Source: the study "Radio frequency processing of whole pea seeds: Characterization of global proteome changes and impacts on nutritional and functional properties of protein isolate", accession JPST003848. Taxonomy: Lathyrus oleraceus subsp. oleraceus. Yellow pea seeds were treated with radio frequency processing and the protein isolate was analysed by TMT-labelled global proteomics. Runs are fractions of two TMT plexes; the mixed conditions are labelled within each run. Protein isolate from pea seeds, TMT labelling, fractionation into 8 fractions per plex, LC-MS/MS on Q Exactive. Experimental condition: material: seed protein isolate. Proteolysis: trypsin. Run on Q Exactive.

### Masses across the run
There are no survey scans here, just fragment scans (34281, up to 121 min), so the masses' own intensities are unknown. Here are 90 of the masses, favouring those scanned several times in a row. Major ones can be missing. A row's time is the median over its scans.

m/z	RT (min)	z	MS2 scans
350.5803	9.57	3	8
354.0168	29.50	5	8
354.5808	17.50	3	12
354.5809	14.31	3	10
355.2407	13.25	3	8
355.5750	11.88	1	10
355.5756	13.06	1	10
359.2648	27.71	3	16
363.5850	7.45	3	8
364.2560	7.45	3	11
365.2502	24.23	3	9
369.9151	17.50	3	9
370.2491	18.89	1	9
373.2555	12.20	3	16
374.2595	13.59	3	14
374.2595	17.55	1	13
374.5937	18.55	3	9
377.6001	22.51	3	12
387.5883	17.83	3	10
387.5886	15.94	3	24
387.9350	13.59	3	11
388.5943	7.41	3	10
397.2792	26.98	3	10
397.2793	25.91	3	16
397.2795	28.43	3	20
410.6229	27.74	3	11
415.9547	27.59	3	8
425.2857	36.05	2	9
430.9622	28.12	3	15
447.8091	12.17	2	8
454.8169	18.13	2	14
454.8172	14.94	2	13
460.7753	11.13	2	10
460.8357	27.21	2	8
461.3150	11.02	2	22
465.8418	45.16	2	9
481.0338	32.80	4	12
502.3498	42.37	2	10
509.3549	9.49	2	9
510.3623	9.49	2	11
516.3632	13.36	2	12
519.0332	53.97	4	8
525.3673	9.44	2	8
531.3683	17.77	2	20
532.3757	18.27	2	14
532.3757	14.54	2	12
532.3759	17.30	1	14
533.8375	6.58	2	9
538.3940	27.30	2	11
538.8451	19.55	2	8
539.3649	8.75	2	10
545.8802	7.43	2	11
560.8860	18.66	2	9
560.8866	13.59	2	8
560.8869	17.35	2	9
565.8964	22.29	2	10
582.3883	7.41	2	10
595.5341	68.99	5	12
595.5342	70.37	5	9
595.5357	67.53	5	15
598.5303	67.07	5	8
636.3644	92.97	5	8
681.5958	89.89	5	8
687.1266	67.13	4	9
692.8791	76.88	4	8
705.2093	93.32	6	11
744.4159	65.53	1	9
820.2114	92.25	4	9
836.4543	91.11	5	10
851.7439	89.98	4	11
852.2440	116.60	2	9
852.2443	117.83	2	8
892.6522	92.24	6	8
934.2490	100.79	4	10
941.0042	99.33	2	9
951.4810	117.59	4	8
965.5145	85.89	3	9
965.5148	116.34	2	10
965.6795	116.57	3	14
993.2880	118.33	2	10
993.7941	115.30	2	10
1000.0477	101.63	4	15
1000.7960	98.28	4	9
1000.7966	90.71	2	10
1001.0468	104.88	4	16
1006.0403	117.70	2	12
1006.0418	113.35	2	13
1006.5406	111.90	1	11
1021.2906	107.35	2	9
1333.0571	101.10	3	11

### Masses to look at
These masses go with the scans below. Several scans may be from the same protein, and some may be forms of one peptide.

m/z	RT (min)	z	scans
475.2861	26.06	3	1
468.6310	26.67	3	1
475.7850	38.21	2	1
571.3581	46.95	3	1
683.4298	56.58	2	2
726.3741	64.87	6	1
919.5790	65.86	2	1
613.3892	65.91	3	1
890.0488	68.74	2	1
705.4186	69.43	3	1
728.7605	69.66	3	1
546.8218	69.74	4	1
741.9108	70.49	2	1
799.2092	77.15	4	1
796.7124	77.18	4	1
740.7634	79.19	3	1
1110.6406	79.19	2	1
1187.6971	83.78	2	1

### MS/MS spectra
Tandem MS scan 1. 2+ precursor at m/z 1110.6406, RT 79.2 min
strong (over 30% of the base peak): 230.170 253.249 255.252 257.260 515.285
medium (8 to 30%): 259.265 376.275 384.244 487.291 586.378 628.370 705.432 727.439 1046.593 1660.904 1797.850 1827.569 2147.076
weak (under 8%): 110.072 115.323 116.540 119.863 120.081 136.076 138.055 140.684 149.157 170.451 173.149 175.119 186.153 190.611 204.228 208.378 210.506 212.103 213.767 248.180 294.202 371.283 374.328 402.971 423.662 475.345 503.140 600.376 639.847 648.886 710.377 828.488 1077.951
Leading candidate: (+229.16)-PGMLVTFAPTGLTTEVK(+229.16)
Estimated confidence: 99%
Lower-ranked matches: none
Source protein: Elongation factor 1-alpha (KIW84_012118, A0A9D5BGT4)
Peak annotations: F immonium 120.081, cleaved tag 230.170, y1 376.275, b2 384.244, y2 475.345, a3 487.291, b3 515.285, y3-18 586.378, a4 600.376, b4 628.370, y4 705.432, b5 727.439, b6 828.488, b8 1046.593

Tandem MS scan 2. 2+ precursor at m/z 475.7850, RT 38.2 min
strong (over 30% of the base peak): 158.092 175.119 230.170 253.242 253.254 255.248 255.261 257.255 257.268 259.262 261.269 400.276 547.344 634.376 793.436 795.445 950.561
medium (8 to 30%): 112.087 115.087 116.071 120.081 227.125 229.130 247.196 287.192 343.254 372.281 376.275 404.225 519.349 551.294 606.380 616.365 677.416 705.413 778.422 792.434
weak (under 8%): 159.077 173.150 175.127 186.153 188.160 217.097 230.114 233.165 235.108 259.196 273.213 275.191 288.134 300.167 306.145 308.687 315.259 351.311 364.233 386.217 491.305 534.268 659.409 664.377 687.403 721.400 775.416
Leading candidate: (+229.16)-GLFSAAR
Estimated confidence: 99%
Lower-ranked matches: none
Source protein: Sulfurtransferase (KIW84_010268, A0A9D4YKE6)
Peak annotations: R-17 immonium 112.087, F immonium 120.081, y1-17 158.092, y1 175.119, y2-17 229.130, internal-SAA 230.114, cleaved tag 230.170, a1 259.196, b1 287.192, internal-FSA-18 288.134, y3-17 300.167, internal-FSA 306.145, a2 372.281, y4-18 386.217, b2 400.276, y4 404.225, a3 519.349, y5-17 534.268, b3 547.344, y5 551.294, a4 606.380, b4-18 616.365, b4 634.376, y6 664.377, a5 677.416, b5-18 687.403, b5 705.413, precursor 950.561

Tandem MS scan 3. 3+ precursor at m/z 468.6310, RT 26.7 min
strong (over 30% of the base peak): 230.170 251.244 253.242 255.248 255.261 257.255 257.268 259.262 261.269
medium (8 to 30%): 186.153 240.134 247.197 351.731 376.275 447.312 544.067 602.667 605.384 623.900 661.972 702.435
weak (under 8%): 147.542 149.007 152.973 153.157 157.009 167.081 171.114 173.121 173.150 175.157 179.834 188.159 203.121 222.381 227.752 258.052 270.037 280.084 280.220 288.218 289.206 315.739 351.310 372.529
Leading candidate: (+229.16)-K(+229.16)DPTGAK(+229.16)
Estimated confidence: 90%
Lower-ranked matches: none
Source protein: Elongation factor 1-alpha (KIW84_012118, A0A9D5BGT4)
Peak annotations: cleaved tag 230.170, b2^2+ 351.731, y1 376.275, y2 447.312, y4 605.384, y5 702.435

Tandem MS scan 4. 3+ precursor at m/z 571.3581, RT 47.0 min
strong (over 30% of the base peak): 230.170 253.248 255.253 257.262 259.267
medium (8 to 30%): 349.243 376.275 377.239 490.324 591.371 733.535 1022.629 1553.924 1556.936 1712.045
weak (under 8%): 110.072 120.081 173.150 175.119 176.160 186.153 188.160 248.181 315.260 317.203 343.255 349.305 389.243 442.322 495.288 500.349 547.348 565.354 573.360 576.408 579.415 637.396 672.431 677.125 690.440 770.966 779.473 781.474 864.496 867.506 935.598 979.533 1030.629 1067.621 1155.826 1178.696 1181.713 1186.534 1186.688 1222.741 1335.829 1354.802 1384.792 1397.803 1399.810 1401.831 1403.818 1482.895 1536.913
Leading candidate: (+229.16)-FLTVSSDK(+229.16)K(+229.16)
Estimated confidence: 99%
Lower-ranked matches: none
Source protein: Actin-interacting protein 1-2 (KIW84_070124, A0A9D4VGM4)
Peak annotations: F immonium 120.081, cleaved tag 230.170, a1 349.243, y1 376.275, b1 377.239, b2 490.324, precursor-18^3+ 565.354, b3-18 573.360, b3 591.371, b4-18 672.431, b4 690.440, y2 733.535, b6 864.496, y4 935.598, b7 979.533, y5 1022.629, y7 1222.741, y8 1335.829

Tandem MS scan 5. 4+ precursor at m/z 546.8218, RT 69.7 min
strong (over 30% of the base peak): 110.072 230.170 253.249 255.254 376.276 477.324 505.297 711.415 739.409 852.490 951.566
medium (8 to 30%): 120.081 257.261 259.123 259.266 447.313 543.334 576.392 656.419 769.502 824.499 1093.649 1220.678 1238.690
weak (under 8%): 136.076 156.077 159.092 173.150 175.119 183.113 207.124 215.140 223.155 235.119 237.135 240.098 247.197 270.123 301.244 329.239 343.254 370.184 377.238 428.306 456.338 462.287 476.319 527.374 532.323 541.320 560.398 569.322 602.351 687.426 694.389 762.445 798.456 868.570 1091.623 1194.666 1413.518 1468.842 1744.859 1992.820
Leading candidate: (+229.16)-FQPHLVWTLEQVTK(+229.16)
Estimated confidence: 99%
Lower-ranked matches: none
Source protein: Sulfurtransferase (KIW84_010268, A0A9D4YKE6)
Peak annotations: H immonium 110.072, F immonium 120.081, W immonium 159.092, internal-PH-28 207.124, internal-TL 215.140, cleaved tag 230.170, internal-PH 235.119, y1 376.276, b1 377.238, y2 477.324, b2 505.297, b7^2+ 569.322, y3 576.392, b3 602.351, y4-17 687.426, a4 711.415, b4 739.409, a5 824.499, b5 852.490, b6 951.566, b8-18 1220.678, b8 1238.690

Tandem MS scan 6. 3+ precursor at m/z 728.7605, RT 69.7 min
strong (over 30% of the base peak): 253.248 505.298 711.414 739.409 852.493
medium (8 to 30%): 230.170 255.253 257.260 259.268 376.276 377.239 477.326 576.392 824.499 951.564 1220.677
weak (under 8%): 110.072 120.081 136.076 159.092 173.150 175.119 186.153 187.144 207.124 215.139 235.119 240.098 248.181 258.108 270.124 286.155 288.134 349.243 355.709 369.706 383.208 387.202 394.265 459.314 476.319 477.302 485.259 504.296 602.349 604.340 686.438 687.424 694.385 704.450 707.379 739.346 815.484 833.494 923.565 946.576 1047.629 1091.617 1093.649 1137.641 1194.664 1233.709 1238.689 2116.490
Same neutral mass as scan 5, at another charge and at about the same time. The peaks in common include scan 5's b3, b4, b5, b6, b8, y1, y2 and y3.
Leading candidate: (+229.16)-FQPHLVWTLEQVTK(+229.16)
Estimated confidence: 99%
Lower-ranked matches: none
Source protein: Sulfurtransferase (KIW84_010268, A0A9D4YKE6)
Peak annotations: H immonium 110.072, F immonium 120.081, W immonium 159.092, internal-TL-28 187.144, internal-PH-28 207.124, internal-TL 215.139, cleaved tag 230.170, internal-PH 235.119, internal-EQ-18 240.098, internal-EQ 258.108, internal-WT-18 270.124, internal-VW 286.155, internal-WT 288.134, a1 349.243, y1 376.276, b1 377.239, internal-VWT 387.202, y2-18 459.314, a2 477.302, y2 477.326, b2 505.298, y3 576.392, b3 602.349, y4-18 686.438, y4-17 687.424, y4 704.450, a4 711.414, b4 739.409, y5-18 815.484, a5 824.499, y5 833.494, b5 852.493, a6 923.565, y6 946.576, b6 951.564, y7 1047.629, b7 1137.641, b8-18 1220.677, y8 1233.709, b8 1238.689

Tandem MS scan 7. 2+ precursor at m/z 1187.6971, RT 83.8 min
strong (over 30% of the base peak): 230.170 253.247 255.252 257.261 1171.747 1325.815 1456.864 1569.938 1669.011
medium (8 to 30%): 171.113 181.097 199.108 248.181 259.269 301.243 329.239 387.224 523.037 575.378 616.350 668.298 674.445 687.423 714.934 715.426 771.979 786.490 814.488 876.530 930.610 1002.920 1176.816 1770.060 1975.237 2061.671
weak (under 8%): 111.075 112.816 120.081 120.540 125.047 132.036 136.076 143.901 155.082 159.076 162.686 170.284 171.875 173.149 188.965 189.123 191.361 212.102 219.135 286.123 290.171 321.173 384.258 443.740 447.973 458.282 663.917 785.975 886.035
Leading candidate: (+229.16)-VETGVVK(+229.16)PGMLVTFAPTGL
Estimated confidence: 99%
Lower-ranked matches: none
Source protein: Elongation factor 1-alpha (KIW84_012118, A0A9D5BGT4)
Peak annotations: F immonium 120.081, internal-PG 155.082, internal-TG 159.076, y2-18 171.113, internal-PT-18 181.097, y2 189.123, internal-PT 199.108, cleaved tag 230.170, internal-PGM 286.123, y3 290.171, a1 301.243, b1 329.239, y4 387.224, b2 458.282, b4 616.350, a5 687.423, b5 715.426, a6 786.490, b6 814.488, b13-18^2+ 876.530, b7 1171.747, b9 1325.815, b10 1456.864, b11 1569.938, b12 1669.011, b13 1770.060

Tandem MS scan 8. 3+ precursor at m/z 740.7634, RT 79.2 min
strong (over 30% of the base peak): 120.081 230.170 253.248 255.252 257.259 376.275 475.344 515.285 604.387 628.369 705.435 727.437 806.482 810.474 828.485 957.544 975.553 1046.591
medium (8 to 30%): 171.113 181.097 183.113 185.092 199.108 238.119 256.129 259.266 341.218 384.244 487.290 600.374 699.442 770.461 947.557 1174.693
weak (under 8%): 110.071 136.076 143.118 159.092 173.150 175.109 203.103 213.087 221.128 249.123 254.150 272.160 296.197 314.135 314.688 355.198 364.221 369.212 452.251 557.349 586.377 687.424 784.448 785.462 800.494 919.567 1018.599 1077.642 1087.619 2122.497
The same neutral mass as scan 1, in a different charge state and at about the same time. Shared peaks include that scan's b3, b4, b5, b6, b8, y1, y2 and y4.
Leading candidate: (+229.16)-PGMLVTFAPTGLTTEVK(+229.16)
Estimated confidence: 99%
Lower-ranked matches: none
Source protein: Elongation factor 1-alpha (KIW84_012118, A0A9D5BGT4)
Peak annotations: F immonium 120.081, internal-GL-28 143.118, internal-GL 171.113, internal-TT-28 175.109, internal-PT-18 181.097, internal-TT-18 185.092, internal-PT 199.108, internal-TT 203.103, internal-TF-28 221.128, cleaved tag 230.170, internal-PTG-18 238.119, internal-TF 249.123, internal-TGL-18 254.150, internal-PTG 256.129, internal-TGL 272.160, internal-PTGL 369.212, y1 376.275, b2 384.244, y2 475.344, a3 487.290, b3 515.285, y3-18 586.377, a4 600.374, y3 604.387, b4 628.369, y4-18 687.424, a5 699.442, y4 705.435, b5 727.437, a6 800.494, y5 806.482, b6-18 810.474, b6 828.485, y6 919.567, a7 947.557, b7-18 957.544, b7 975.553, a8 1018.599, b8 1046.591, y8 1077.642, y9 1174.693

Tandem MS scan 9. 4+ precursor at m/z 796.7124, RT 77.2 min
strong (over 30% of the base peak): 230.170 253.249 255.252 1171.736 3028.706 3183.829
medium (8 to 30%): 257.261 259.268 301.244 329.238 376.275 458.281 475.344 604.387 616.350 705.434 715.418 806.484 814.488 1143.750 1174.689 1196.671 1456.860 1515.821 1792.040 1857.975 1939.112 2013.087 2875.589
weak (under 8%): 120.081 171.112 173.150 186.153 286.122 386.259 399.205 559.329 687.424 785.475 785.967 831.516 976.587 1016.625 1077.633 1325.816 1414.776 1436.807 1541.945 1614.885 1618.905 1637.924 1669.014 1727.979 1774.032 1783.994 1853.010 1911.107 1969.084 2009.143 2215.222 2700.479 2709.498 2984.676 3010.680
Leading candidate: unknown

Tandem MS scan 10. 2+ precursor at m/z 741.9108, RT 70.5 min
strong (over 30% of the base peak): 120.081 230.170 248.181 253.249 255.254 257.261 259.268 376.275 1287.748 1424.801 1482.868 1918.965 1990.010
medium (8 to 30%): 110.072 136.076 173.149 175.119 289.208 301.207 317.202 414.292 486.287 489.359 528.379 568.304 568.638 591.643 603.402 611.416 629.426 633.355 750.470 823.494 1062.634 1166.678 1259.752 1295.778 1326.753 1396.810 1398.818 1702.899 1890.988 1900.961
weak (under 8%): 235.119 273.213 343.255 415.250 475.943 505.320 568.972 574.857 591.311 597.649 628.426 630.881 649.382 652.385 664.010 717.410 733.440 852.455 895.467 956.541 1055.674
Leading candidate: no confident match

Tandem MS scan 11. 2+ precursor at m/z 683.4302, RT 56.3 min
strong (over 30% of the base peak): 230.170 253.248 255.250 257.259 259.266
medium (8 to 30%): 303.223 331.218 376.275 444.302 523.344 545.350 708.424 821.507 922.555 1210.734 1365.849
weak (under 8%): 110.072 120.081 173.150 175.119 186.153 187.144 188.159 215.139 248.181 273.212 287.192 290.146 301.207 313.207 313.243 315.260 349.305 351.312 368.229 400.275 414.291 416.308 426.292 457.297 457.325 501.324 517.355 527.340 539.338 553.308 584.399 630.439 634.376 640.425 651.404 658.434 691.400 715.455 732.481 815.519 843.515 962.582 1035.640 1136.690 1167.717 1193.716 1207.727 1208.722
Leading candidate: (+229.16)-TLTIGQFK(+229.16)
Estimated confidence: 99%
Lower-ranked matches: none
Source protein: Vacuolar protein sorting-associated protein 29 (KIW84_053183, A0A9D4WPS1)
Peak annotations: F immonium 120.081, cleaved tag 230.170, a1 303.223, b1 331.218, y1 376.275, a2 416.308, b2-18 426.292, b2 444.302, a3 517.355, y2 523.344, b3-18 527.340, b3 545.350, a4 630.439, y3-17 634.376, b4-18 640.425, y3 651.404, b4 658.434, y4-17 691.400, y4 708.424, b5 715.455, a6 815.519, y5 821.507, b6 843.515, y6 922.555, y7 1035.640, precursor 1365.849

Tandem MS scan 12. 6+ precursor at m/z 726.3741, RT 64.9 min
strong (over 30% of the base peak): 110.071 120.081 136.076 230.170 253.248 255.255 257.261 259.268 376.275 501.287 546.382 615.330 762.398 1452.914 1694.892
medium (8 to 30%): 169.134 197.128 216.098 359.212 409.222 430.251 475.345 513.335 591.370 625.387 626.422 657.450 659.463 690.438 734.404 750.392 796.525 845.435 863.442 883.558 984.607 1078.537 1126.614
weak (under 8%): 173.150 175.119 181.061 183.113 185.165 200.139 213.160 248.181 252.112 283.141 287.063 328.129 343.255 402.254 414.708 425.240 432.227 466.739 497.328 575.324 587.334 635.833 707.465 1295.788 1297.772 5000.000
Leading candidate: [+229.1629]-EAANFTSQVIIM[+15.9949]NHPGQIGNGYAPVLDC[+45.9877]HTSHIAVK[+229.1629]
Estimated confidence: 90%
Lower-ranked matches: none
Source protein: Elongation factor 1-alpha (KIW84_012118, A0A9D5BGT4)
Peak annotations: H immonium 110.071, F immonium 120.081, Y immonium 136.076, internal-PV-28 169.134, internal-VI-28 185.165, internal-PV 197.128, internal-VI 213.160, internal-SQ 216.098, cleaved tag 230.170, internal-PGQ 283.141, internal-C[+45.9877]H 287.063, b1 359.212, y1 376.275, a2 402.254, internal-SHIA 409.222, internal-PVLD 425.240, b2 430.251, y2 475.345, b3 501.287, y3 546.382, a4 587.334, b4 615.330, y9^2+ 635.833, y4 659.463, a5 734.404, b5 762.398, y5 796.525, b6-18 845.435, b6 863.442, y6 883.558, y7 984.607, b8 1078.537, y13 1694.892

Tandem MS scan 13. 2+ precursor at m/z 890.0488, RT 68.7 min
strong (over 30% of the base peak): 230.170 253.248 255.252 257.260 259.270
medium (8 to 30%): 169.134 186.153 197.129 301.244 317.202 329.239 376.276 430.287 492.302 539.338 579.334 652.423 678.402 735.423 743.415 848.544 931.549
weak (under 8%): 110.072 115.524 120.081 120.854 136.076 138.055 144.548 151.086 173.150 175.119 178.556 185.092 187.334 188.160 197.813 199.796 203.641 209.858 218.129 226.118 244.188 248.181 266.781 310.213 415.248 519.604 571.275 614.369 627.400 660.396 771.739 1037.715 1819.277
Leading candidate: (+229.16)-VYSVGPVPVIYK(+229.16)
Estimated confidence: 99%
Lower-ranked matches: none
Source protein: F-box domain-containing protein (KIW84_035120, A0A9D4Y2Y0)
Peak annotations: Y immonium 136.076, cleaved tag 230.170, a1 301.244, internal-PVI 310.213, b1 329.239, y1 376.276, b2 492.302, y2 539.338, b3 579.334, y3 652.423, b4-18 660.396, b4 678.402, b5 735.423, y5 848.544, b7 931.549

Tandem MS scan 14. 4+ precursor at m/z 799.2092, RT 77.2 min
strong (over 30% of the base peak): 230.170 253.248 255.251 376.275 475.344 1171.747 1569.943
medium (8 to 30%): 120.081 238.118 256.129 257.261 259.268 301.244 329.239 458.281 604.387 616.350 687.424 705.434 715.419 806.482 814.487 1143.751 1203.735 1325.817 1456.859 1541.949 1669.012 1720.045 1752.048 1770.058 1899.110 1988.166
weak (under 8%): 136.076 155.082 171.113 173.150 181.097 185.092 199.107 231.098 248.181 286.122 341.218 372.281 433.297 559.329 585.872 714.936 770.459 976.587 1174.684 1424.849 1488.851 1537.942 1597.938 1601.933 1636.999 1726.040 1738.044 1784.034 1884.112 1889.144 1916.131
Leading candidate: no reliable match

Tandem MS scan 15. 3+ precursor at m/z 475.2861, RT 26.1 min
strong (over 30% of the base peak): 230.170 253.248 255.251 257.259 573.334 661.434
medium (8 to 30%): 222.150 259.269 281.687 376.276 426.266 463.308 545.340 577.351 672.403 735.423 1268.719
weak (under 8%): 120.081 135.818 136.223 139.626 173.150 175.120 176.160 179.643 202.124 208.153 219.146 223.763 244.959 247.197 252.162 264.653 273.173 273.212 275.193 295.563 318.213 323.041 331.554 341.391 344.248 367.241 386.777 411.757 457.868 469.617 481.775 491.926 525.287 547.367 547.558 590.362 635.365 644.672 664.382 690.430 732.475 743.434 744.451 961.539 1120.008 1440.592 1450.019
Leading candidate: (+229.16)-RGFVASNSK(+229.16)
Estimated confidence: 99%
Lower-ranked matches: none
Source protein: Elongation factor 1-alpha (KIW84_012118, A0A9D5BGT4)
Peak annotations: F immonium 120.081, b2^2+ 222.150, cleaved tag 230.170, y1 376.276, b2-17 426.266, y2 463.308, b3-17 573.334, y3 577.351, b3 590.362, y4 664.382, b4-17 672.403, y5 735.423, b5-17 743.434, b7 961.539

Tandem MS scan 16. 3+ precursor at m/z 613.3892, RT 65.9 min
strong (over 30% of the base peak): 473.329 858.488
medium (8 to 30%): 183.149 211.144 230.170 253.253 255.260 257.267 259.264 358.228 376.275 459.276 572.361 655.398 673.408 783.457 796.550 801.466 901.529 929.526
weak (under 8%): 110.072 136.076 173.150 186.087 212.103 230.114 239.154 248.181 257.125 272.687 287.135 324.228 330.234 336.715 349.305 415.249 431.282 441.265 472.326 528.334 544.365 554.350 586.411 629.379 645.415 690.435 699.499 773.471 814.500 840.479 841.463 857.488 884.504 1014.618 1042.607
Leading candidate: (+229.16)-QTLTQGAIPLIPK(+229.16)
Estimated confidence: 99%
Lower-ranked matches: none
Source protein: NADH dehydrogenase [ubiquinone] 1 beta subcomplex subunit 7 (KIW84_066230, A0A9D5A8C7)
Peak annotations: internal-IP-28 183.149, internal-QG 186.087, internal-IP 211.144, internal-TQ-18 212.103, internal-TQ 230.114, cleaved tag 230.170, internal-QGA 257.125, internal-TQG 287.135, internal-IPL 324.228, a1 330.234, b1 358.228, y1 376.275, a2 431.282, b2-18 441.265, b2 459.276, y2 473.329, a3 544.365, b3-18 554.350, b3 572.361, y3 586.411, a4 645.415, b4-18 655.398, b4 673.408, y4 699.499, a5 773.471, b5-18 783.457, y5 796.550, b5 801.466, b6-18 840.479, b6-17 841.463, b6 858.488, a7 901.529, b7 929.526, a8 1014.618, b8 1042.607

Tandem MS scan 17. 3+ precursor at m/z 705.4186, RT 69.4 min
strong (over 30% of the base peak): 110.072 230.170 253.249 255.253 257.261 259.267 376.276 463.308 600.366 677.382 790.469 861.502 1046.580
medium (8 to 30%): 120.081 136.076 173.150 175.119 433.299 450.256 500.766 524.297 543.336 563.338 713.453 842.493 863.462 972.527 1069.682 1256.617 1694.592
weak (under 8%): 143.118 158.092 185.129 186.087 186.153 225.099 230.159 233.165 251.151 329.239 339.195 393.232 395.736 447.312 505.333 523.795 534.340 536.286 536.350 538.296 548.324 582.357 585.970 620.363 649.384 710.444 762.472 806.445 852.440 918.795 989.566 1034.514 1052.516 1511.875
Leading candidate: (+229.16)-YGINLAQGILELHSK(+229.16)
Estimated confidence: 99%
Lower-ranked matches: none
Source protein: Protein kinase domain-containing protein (KIW84_060781, A0A9D4W3U7)
Peak annotations: H immonium 110.072, Y immonium 136.076, internal-QG-28 158.092, internal-LA 185.129, internal-QG 186.087, internal-HS 225.099, cleaved tag 230.170, internal-LH 251.151, y1 376.276, b1 393.232, b2 450.256, y2 463.308, b3 563.338, y3-18 582.357, y3 600.366, a4 649.384, b4 677.382, y4 713.453, a5 762.472, b5 790.469, y5 842.493, b6 861.502, b7-17 972.527, b7 989.566, b8 1046.580

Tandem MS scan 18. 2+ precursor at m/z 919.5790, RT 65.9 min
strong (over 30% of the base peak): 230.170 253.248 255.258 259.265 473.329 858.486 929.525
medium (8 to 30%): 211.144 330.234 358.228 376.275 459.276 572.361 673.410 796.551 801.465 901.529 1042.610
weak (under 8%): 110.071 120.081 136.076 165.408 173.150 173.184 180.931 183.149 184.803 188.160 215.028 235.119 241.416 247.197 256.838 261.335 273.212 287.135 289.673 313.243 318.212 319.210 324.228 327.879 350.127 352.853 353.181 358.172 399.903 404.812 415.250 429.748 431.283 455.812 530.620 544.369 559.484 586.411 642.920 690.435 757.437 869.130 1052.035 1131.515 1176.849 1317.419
The same neutral mass as scan 16, at another charge and at about the same time. Recurring here: that scan's b5, b6, b7, b8, y1, y2, y3 and y5.
Leading candidate: (+229.16)-QTLTQGAIPLIPK(+229.16)
Estimated confidence: 99%
Lower-ranked matches: none
Source protein: NADH dehydrogenase [ubiquinone] 1 beta subcomplex subunit 7 (KIW84_066230, A0A9D5A8C7)
Peak annotations: internal-IP-28 183.149, internal-IP 211.144, cleaved tag 230.170, internal-TQG 287.135, internal-IPL 324.228, a1 330.234, internal-TQGA 358.172, b1 358.228, y1 376.275, a2 431.283, b2 459.276, y2 473.329, a3 544.369, b3 572.361, y3 586.411, b4 673.410, y5 796.551, b5 801.465, b6 858.486, a7 901.529, b7 929.525, b8 1042.610

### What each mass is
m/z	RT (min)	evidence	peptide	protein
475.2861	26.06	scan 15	(+229.16)-RGFVASNSK(+229.16)	Elongation factor 1-alpha (A0A9D5BGT4)
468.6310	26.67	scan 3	(+229.16)-K(+229.16)DPTGAK(+229.16)	Elongation factor 1-alpha (A0A9D5BGT4)
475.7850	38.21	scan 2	(+229.16)-GLFSAAR	Sulfurtransferase (A0A9D4YKE6)
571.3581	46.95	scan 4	(+229.16)-FLTVSSDK(+229.16)K(+229.16)	Actin-interacting protein 1-2 (A0A9D4VGM4)
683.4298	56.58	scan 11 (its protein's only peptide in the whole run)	(+229.16)-TLTIGQFK(+229.16)	Vacuolar protein sorting-associated protein 29 (A0A9D4WPS1) (rests on one peptide)
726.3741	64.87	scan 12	[+229.1629]-EAANFTSQVIIM[+15.9949]NHPGQIGNGYAPVLDC[+45.9877]HTSHIAVK[+229.1629]	Elongation factor 1-alpha (A0A9D5BGT4)
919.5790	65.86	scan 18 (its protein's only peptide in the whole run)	(+229.16)-QTLTQGAIPLIPK(+229.16)	NADH dehydrogenase [ubiquinone] 1 beta subcomplex subunit 7 (A0A9D5A8C7) (rests on one peptide)
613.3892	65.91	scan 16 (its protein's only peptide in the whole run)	(+229.16)-QTLTQGAIPLIPK(+229.16)	NADH dehydrogenase [ubiquinone] 1 beta subcomplex subunit 7 (A0A9D5A8C7) (rests on one peptide)
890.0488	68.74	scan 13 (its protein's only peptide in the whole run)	(+229.16)-VYSVGPVPVIYK(+229.16)	F-box domain-containing protein (A0A9D4Y2Y0) (rests on one peptide)
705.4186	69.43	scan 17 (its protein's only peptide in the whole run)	(+229.16)-YGINLAQGILELHSK(+229.16)	Protein kinase domain-containing protein (A0A9D4W3U7) (rests on one peptide)
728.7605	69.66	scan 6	(+229.16)-FQPHLVWTLEQVTK(+229.16)	Sulfurtransferase (A0A9D4YKE6)
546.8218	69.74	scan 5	(+229.16)-FQPHLVWTLEQVTK(+229.16)	Sulfurtransferase (A0A9D4YKE6)
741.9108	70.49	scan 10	unassigned	-
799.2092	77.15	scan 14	unassigned	-
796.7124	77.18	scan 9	unassigned	-
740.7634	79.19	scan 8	(+229.16)-PGMLVTFAPTGLTTEVK(+229.16)	Elongation factor 1-alpha (A0A9D5BGT4)
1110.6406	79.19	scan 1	(+229.16)-PGMLVTFAPTGLTTEVK(+229.16)	Elongation factor 1-alpha (A0A9D5BGT4)
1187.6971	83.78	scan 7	(+229.16)-VETGVVK(+229.16)PGMLVTFAPTGL	Elongation factor 1-alpha (A0A9D5BGT4)

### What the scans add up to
- Scans 1, 3, 7, 8, 12 and 15: 5 peptides of Elongation factor 1-alpha (KIW84_012118, A0A9D5BGT4). These scans cover residues 255-278, 310-318, 324-359 and 432-438 of its 447 residues.
- Scans 2, 5 and 6: 2 peptides of Sulfurtransferase (KIW84_010268, A0A9D4YKE6). These scans cover residues 167-173 and 240-253 of its 377 residues.